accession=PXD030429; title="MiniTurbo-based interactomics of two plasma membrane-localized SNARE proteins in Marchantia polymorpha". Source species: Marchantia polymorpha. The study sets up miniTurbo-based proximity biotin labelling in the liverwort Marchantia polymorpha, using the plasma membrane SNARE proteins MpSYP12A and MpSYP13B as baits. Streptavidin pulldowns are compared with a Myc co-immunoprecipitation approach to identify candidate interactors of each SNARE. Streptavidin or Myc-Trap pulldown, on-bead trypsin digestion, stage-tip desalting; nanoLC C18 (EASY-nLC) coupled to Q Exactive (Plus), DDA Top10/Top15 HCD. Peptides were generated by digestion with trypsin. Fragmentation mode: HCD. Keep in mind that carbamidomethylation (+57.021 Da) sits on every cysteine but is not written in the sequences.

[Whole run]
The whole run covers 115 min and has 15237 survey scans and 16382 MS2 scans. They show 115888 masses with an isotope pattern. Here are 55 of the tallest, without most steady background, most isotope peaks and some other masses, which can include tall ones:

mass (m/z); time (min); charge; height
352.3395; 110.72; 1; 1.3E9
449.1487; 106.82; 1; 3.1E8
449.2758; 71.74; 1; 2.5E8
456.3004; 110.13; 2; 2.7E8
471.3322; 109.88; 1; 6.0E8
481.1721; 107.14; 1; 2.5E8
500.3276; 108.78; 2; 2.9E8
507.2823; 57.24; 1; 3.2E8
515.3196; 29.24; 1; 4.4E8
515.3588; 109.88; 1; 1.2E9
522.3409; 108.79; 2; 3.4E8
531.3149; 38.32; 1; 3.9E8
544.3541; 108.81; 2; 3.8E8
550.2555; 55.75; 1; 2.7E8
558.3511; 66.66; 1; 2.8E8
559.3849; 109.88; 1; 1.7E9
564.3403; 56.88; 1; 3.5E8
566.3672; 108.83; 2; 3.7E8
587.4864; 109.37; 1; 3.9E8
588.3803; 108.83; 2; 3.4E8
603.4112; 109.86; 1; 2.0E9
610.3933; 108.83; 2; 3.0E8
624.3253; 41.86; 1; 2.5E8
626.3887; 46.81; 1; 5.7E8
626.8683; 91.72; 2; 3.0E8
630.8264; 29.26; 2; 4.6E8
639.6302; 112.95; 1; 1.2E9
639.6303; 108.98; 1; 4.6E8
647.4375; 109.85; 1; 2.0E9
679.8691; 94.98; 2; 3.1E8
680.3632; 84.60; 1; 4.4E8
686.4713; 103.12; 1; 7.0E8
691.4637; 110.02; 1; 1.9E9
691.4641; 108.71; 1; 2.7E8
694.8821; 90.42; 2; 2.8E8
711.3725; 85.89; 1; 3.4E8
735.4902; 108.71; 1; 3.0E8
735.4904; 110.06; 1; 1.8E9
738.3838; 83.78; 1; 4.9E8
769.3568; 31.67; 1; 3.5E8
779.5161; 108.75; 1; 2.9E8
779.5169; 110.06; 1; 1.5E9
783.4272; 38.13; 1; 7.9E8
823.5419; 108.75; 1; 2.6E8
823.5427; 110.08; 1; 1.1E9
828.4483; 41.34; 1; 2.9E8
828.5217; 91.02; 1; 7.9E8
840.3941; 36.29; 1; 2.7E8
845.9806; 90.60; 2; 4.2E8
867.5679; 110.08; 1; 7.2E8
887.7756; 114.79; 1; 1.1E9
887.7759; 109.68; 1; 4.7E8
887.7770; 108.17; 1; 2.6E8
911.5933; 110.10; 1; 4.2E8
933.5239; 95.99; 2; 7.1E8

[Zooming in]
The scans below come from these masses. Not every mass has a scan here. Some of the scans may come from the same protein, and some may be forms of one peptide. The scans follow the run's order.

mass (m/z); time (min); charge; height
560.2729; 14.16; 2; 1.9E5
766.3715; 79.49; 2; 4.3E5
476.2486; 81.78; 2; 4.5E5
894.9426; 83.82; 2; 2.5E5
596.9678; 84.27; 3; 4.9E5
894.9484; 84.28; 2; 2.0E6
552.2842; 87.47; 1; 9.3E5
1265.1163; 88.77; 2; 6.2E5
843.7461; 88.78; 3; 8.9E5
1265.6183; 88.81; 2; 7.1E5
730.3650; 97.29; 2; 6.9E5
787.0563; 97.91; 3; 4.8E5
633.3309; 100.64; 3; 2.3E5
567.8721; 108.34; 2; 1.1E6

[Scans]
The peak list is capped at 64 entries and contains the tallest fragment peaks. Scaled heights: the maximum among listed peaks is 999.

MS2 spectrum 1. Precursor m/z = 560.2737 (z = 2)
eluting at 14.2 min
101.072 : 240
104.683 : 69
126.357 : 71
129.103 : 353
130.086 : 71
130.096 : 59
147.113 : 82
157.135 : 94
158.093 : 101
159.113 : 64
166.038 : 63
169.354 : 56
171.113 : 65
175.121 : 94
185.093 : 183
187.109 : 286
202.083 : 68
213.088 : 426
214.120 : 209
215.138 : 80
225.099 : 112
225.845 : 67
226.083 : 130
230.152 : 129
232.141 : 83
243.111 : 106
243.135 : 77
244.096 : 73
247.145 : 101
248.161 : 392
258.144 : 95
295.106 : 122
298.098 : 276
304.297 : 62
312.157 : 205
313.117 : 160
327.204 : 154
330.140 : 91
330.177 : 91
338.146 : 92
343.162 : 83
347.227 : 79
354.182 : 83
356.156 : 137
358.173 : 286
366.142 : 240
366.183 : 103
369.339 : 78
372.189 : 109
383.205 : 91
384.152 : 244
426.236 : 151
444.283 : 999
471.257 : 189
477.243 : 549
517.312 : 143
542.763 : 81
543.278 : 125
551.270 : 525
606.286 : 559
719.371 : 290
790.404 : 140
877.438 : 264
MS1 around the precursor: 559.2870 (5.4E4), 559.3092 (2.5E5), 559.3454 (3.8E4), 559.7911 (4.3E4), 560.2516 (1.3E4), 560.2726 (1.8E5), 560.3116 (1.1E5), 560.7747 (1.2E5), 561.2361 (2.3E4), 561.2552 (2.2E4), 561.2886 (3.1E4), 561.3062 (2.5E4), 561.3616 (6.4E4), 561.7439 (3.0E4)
Fragment annotation: 175.121 is y1+, 232.141 is y2+, 477.243 is y5+, 606.286 is y6+, 719.371 is y7+, 790.404 is y8+, 877.438 is y9+, 243.111 is b2+, 330.140 is b3+, 158.093 is y1-NH3+, 225.099 is b2-H2O+, 226.083 is b2-NH3+, 313.117 is b3-NH3+, 384.152 is b4-NH3+, 101.072 is a1+, 551.270 is p-H2O++
Putative peptide: QNSALEGTSGR
Match confidence: 99%
From: Uncharacterized protein (Mp_1g18680, A0AAF6ARM8)

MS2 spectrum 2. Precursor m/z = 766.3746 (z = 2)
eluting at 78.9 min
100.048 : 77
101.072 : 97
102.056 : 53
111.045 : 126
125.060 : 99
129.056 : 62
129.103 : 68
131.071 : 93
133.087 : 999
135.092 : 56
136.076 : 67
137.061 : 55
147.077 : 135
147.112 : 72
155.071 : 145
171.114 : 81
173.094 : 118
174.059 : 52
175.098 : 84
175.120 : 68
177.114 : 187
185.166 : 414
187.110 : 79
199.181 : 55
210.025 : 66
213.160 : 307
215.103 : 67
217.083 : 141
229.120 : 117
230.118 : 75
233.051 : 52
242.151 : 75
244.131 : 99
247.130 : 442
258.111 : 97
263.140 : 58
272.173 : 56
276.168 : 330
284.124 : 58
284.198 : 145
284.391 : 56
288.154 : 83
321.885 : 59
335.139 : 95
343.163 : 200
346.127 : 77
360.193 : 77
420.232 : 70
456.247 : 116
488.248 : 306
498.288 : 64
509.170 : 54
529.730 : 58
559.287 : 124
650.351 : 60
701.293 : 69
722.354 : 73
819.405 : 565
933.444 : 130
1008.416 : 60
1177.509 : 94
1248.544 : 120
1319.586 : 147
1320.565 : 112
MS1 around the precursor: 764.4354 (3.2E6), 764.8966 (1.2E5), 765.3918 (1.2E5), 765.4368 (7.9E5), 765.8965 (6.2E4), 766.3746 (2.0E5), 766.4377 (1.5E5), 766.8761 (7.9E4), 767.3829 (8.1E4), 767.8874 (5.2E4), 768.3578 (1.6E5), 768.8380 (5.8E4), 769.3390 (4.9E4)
Fragment annotation: 175.120 is y1+, 276.168 is y2+, 488.248 is y4+, 559.287 is y5+, 722.354 is y6+, 819.405 is y7+, 933.444 is y8+, 1177.509 is y10+, 1248.544 is y11+, 1319.586 is y12+, 213.160 is b2+, 284.198 is b3+, 185.166 is a2+, 242.151 is int. VAA, 258.111 is int. AAD, 284.124 is int. APD, 102.056 is E immonium, 136.076 is Y immonium
Putative peptide: LVAADENPYAPDTR
Match confidence: 99%
From: Uncharacterized protein (Mp_1g18680, A0AAF6ARM8)

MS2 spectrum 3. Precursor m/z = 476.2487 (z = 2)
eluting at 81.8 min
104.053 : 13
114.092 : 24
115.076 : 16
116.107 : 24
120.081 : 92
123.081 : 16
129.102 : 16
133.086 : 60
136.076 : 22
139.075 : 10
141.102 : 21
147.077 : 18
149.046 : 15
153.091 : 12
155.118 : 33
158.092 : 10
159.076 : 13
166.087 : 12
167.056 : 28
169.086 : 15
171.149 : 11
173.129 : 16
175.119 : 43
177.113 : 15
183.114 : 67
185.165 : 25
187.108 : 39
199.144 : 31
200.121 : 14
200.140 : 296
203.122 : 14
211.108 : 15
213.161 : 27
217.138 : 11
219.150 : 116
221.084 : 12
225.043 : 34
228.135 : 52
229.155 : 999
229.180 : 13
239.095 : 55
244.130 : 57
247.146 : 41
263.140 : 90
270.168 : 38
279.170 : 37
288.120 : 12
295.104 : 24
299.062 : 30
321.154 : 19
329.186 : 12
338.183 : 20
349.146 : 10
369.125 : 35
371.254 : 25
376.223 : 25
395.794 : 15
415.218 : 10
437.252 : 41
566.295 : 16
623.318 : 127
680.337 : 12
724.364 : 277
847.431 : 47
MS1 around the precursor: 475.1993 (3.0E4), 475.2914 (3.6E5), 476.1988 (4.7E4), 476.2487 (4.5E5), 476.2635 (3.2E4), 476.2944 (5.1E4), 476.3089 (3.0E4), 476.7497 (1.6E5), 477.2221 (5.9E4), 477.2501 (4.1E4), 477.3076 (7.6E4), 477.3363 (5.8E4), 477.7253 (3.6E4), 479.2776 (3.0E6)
Fragment annotation: 175.119 is y1+, 338.183 is y2+, 437.252 is y3+, 566.295 is y4+, 623.318 is y5+, 724.364 is y6+, 228.135 is b2+, 329.186 is b3+, 158.092 is y1-NH3+, 321.154 is y2-NH3+, 211.108 is b2-NH3+, 200.140 is a2+, 288.120 is int. TGE, 136.076 is Y immonium
Putative peptide: NLTGEVYR
Match confidence: 99%
From: Uncharacterized protein (Mp_1g18680, A0AAF6ARM8)

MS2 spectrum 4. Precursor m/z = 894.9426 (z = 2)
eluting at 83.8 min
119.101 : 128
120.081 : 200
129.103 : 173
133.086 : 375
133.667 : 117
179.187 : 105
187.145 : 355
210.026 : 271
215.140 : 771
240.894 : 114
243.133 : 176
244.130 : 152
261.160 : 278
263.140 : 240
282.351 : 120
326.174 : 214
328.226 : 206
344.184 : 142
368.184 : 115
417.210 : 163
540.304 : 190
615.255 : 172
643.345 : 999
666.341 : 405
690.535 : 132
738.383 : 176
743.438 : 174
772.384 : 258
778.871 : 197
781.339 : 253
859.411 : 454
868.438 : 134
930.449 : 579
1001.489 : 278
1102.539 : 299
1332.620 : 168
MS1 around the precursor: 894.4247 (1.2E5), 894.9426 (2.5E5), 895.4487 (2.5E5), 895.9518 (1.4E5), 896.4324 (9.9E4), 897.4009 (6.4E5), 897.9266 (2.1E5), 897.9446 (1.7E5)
Fragment annotation: 643.345 is y7+, 772.384 is y8+, 859.411 is y9+, 930.449 is y10+, 1001.489 is y11+, 1102.539 is y12+, 1332.620 is y14+, 215.140 is b2+, 328.226 is b3+, 129.103 is y1-H2O+, 778.871 is y16-H2O++, 540.304 is b5-H2O+, 187.145 is a2+, 243.133 is int. LE, 244.130 is int. TAA, 326.174 is int. LET-H2O, 344.184 is int. LET
Putative peptide: TLLETETAASEPGAAEAK
Match confidence: 90%
From: Uncharacterized protein (Mp_1g18680, A0AAF6ARM8)

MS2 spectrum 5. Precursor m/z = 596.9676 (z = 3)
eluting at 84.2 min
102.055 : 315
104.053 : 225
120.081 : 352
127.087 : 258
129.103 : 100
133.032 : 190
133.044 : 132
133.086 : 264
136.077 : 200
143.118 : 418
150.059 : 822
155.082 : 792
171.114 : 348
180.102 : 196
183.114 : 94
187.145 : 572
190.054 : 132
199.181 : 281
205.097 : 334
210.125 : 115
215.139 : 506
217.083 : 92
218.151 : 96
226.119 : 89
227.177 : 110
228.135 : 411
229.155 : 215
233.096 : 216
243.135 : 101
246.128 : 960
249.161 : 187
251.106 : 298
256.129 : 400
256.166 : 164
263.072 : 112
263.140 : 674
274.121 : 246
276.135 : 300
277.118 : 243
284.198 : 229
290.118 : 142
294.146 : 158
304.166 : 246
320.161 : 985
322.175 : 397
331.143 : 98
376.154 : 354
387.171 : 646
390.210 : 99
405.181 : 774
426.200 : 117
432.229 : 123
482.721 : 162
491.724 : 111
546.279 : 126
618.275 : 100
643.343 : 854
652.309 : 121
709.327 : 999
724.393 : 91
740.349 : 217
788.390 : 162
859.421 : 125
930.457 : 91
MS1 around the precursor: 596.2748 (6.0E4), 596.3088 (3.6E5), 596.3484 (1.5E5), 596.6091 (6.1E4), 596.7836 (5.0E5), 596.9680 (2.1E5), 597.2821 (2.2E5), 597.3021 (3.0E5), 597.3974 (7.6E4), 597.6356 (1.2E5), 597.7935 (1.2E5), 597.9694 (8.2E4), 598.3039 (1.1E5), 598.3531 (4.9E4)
The same neutral mass as scan 4, in a different charge state and at about the same time. Shared peaks include scan 4's b2+, y7+, y9+ and y10+.
Fragment annotation: 218.151 is y2+, 643.343 is y7+, 322.175 is y7++, 859.421 is y9+, 930.457 is y10+, 215.139 is b2+, 129.103 is y1-H2O+, 187.145 is a2+, 102.055 is E immonium
Putative peptide: TLLETETAASEPGAAEAK
Match confidence: 90%
From: Uncharacterized protein (Mp_1g18680, A0AAF6ARM8)

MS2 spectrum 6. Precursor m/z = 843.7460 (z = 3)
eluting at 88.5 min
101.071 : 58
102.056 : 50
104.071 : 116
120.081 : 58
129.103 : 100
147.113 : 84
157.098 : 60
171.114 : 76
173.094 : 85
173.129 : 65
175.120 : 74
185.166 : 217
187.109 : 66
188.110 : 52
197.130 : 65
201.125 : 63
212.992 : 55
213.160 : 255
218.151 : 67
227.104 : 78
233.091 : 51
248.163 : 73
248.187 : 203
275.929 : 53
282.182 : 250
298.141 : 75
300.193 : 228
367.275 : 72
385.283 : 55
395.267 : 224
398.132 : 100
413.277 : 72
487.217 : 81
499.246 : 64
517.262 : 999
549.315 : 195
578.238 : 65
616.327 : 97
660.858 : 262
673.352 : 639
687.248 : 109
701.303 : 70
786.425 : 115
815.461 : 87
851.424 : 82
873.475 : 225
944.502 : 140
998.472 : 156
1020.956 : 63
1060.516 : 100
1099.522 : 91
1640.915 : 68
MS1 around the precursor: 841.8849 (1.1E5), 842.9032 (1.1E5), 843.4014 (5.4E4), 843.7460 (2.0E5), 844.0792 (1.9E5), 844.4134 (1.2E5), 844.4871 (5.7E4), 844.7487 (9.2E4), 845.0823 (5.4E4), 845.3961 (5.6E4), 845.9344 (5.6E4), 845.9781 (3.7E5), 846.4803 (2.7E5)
Fragment annotation: 147.113 is y1+, 218.151 is y2+, 517.262 is y5+, 616.327 is y6+, 673.352 is y7+, 873.475 is y9+, 944.502 is y10+, 213.160 is b2+, 300.193 is b3+, 413.277 is b4+, 1099.522 is b10+, 129.103 is y1-H2O+, 201.125 is y2-NH3+, 499.246 is y5-H2O+, 282.182 is b3-H2O+, 395.267 is b4-H2O+, 185.166 is a2+, 385.283 is a4+, 157.098 is int. GV, 171.114 is int. LG, 187.109 is int. VS, 197.130 is int. VP, 227.104 is int. PE, 487.217 is int. PTSNS, 687.248 is int. PETDDE, 102.056 is E immonium
Putative peptide: LVSLPETDDEPTSNSASLGVPSDAK
Match confidence: 99%
From: Uncharacterized protein (Mp_1g18680, A0AAF6ARM8)

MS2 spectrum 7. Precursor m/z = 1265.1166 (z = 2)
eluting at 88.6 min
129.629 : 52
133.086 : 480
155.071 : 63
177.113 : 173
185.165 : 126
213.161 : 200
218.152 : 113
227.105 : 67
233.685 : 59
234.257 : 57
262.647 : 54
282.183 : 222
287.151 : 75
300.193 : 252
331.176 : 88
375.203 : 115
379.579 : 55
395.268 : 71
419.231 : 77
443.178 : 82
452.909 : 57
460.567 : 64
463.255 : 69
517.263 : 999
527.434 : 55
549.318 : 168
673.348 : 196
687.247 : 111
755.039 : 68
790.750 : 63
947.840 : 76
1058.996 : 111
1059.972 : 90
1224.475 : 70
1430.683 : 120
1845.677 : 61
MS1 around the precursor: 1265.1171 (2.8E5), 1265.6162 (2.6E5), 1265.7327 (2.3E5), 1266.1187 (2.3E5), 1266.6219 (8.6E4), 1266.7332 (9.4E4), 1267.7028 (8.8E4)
Same neutral mass as scan 6, at another charge and at about the same time. Recurring here: that scan's b2+, b3+, y2+, y5+ and y7+.
Fragment annotation: 218.152 is y2+, 517.263 is y5+, 673.348 is y7+, 1058.996 is y21++, 213.161 is b2+, 300.193 is b3+, 282.183 is b3-H2O+, 395.268 is b4-H2O+, 185.165 is a2+, 227.105 is int. PE, 443.178 is int. PETD, 687.247 is int. PETDDE
Putative peptide: LVSLPETDDEPTSNSASLGVPSDAK
Match confidence: 90%
From: Uncharacterized protein (Mp_1g18680, A0AAF6ARM8)

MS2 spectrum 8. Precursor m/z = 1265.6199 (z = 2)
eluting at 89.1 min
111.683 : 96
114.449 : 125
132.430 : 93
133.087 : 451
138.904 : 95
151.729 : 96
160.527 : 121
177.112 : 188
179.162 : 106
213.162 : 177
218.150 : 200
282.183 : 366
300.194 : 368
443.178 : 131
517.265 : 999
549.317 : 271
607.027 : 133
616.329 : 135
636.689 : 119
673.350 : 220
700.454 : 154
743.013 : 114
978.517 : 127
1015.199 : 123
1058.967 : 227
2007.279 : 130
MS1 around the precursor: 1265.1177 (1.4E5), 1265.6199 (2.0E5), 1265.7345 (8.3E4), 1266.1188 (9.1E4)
Fragment annotation: 218.150 is y2+, 517.265 is y5+, 616.329 is y6+, 673.350 is y7+, 1058.967 is y21++, 213.162 is b2+, 300.194 is b3+, 282.183 is b3-H2O+, 443.178 is int. PETD
Putative peptide: LVSLPETDDEPTSNSASLGVPSDAK selected as M+1
Match confidence: 90%
From: Uncharacterized protein (Mp_1g18680, A0AAF6ARM8)

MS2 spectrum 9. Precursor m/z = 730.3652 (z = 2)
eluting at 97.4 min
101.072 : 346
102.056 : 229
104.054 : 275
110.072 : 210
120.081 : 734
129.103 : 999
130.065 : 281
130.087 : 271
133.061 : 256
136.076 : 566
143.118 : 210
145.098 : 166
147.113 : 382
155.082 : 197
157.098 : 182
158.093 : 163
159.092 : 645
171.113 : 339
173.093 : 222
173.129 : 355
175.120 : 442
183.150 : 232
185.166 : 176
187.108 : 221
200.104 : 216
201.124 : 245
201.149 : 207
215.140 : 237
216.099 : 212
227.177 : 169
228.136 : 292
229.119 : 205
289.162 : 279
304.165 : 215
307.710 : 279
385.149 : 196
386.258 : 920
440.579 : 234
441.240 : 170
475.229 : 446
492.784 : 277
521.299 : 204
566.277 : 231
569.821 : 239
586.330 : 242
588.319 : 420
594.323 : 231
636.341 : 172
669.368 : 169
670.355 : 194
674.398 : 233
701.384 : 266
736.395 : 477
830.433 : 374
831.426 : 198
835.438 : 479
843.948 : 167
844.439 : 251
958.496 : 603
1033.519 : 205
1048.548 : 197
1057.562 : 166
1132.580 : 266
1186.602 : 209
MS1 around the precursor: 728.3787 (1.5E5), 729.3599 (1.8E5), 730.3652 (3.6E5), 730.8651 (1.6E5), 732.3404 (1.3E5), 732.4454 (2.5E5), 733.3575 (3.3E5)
Fragment annotation: 175.120 is y1+, 289.162 is y3+, 475.229 is y5+, 588.319 is y6+, 701.384 is y7+, 830.433 is y8+, 958.496 is y9+, 1057.562 is y10+, 1186.602 is y11+, 158.093 is y1-NH3+, 385.149 is b3-H2O+, 101.072 is Q immonium, 102.056 is E immonium, 159.092 is W immonium
Putative peptide: WSEVQEILGEGGR
Match confidence: 99%
From: Uncharacterized protein (AXG93_3903s1060, A0A176VPN2)

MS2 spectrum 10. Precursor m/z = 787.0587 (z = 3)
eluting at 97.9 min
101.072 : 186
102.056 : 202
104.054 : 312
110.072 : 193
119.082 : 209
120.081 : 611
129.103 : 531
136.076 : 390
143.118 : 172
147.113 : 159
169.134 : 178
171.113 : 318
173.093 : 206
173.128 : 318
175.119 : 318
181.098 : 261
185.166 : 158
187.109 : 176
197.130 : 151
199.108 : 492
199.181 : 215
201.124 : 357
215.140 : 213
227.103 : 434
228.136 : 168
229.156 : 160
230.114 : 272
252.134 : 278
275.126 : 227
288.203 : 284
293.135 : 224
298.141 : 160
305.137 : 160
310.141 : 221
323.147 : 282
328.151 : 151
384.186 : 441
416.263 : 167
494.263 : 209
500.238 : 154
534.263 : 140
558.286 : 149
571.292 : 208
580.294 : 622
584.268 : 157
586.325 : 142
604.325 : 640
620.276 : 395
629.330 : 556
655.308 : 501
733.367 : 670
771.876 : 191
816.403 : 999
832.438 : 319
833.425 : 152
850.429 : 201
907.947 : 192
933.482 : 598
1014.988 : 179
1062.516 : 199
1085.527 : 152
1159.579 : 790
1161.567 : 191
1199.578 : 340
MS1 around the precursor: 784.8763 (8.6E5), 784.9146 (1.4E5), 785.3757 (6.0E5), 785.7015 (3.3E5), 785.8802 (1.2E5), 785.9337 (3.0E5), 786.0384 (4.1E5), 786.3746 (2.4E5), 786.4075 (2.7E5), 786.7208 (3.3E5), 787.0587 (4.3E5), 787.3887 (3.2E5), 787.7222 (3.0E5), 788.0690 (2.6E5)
Fragment annotation: 175.119 is y1+, 416.263 is y3+, 604.325 is y5+, 733.367 is y6+, 832.438 is y7+, 933.482 is y8+, 1062.516 is y9+, 1159.579 is y10+, 580.294 is y10++, 771.876 is y14++, 323.147 is b3+, 620.276 is b6+, 816.403 is b8+, 1085.527 is b11+, 1199.578 is b12+, 571.292 is y10-H2O++, 305.137 is b3-H2O+, 534.263 is b11-H2O++, 169.134 is int. PV-CO, 171.113 is int. PT-CO, 173.093 is int. TA, 173.128 is int. TV-CO, 181.098 is int. PT-H2O, 197.130 is int. PV, 199.108 is int. PT, 201.124 is int. TV, 227.103 is int. EP, 298.141 is int. PAE, 310.141 is int. PET-H2O, 328.151 is int. PET, 384.186 is int. PTAN, 494.263 is int. PAEPV, 101.072 is Q immonium, 102.056 is E immonium, 104.054 is M immonium, 110.072 is H immonium
Putative peptide: GQHPAEPVPTANPETVEGMLQR selected as M+1
Match confidence: 99%
From: Uncharacterized protein (Mp_1g18680, A0AAF6ARM8)

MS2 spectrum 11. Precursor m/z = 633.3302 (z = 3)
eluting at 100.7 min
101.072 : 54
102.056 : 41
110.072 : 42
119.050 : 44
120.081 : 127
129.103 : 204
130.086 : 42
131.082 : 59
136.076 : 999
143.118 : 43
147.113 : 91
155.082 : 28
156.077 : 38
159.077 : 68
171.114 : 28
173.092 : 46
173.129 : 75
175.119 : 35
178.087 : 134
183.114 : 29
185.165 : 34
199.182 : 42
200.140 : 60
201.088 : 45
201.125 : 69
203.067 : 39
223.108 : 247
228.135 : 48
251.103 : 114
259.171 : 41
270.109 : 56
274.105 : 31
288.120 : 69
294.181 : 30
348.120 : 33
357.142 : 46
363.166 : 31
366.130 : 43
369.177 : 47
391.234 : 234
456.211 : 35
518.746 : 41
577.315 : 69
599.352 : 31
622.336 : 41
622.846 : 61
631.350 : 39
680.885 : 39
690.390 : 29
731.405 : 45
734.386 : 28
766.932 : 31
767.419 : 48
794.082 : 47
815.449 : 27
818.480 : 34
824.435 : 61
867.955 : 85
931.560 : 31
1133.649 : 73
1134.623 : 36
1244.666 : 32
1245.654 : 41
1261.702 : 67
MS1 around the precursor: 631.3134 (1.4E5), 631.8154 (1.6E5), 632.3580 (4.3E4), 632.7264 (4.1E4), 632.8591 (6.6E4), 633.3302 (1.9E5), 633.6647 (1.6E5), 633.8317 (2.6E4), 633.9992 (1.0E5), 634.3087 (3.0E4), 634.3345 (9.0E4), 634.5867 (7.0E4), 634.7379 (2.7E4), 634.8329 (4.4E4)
Fragment annotation: 147.113 is y1+, 294.181 is y2+, 391.234 is y3+, 577.315 is y4+, 690.390 is y5+, 818.480 is y6+, 931.560 is y7+, 1133.649 is y9+, 1261.702 is y10+, 631.350 is y10++, 680.885 is y11++, 731.405 is y12++, 766.932 is y13++, 824.435 is y14++, 867.955 is y15++, 251.103 is b2+, 366.130 is b3+, 129.103 is y1-H2O+, 130.086 is y1-NH3+, 1244.666 is y10-NH3+, 622.336 is y10-H2O++, 622.846 is y10-NH3++, 815.449 is y14-H2O++, 348.120 is b3-H2O+, 223.108 is a2+, 155.082 is int. AT-H2O, 173.092 is int. AT, 173.129 is int. TV-CO, 183.114 is int. TV-H2O, 200.140 is int. VQ-CO, 201.125 is int. TV, 203.067 is int. SD, 228.135 is int. VQ, 270.109 is int. DAT-H2O, 274.105 is int. SDA, 288.120 is int. DAT, 101.072 is Q immonium, 120.081 is F immonium, 136.076 is Y immonium
Putative peptide: YSDATVQSDIKLWPFK
Match confidence: 99%
From: a variant or close relative of Uncharacterized protein (AXG93_3506s1130, A0A176VKF2)

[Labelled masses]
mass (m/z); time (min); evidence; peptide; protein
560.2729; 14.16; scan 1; QNSALEGTSGR; Uncharacterized protein (A0AAF6ARM8)
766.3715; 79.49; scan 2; LVAADENPYAPDTR; Uncharacterized protein (A0AAF6ARM8)
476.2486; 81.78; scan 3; NLTGEVYR; Uncharacterized protein (A0AAF6ARM8)
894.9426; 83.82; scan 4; TLLETETAASEPGAAEAK; Uncharacterized protein (A0AAF6ARM8)
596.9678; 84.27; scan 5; TLLETETAASEPGAAEAK; Uncharacterized protein (A0AAF6ARM8)
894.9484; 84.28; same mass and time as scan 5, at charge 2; TLLETETAASEPGAAEAK; Uncharacterized protein (A0AAF6ARM8)
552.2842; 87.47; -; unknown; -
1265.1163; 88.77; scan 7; LVSLPETDDEPTSNSASLGVPSDAK; Uncharacterized protein (A0AAF6ARM8)
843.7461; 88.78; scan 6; LVSLPETDDEPTSNSASLGVPSDAK; Uncharacterized protein (A0AAF6ARM8)
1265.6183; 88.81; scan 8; LVSLPETDDEPTSNSASLGVPSDAK selected as M+1; Uncharacterized protein (A0AAF6ARM8)
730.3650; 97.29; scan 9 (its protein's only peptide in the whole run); WSEVQEILGEGGR; Uncharacterized protein (A0A176VPN2) (rests on one peptide)
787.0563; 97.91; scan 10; GQHPAEPVPTANPETVEGMLQR selected as M+1; Uncharacterized protein (A0AAF6ARM8)
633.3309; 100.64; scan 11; YSDATVQSDIKLWPFK; a variant or close relative of Uncharacterized protein (A0A176VKF2)
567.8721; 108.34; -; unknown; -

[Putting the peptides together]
- Scans 1, 2, 3, 4, 5, 6, 7, 8 and 10: 6 peptides of Uncharacterized protein (Mp_1g18680, A0AAF6ARM8). These scans cover residues 279-300, 409-422, 524-531, 717-727 and 734-776 of its 868 residues.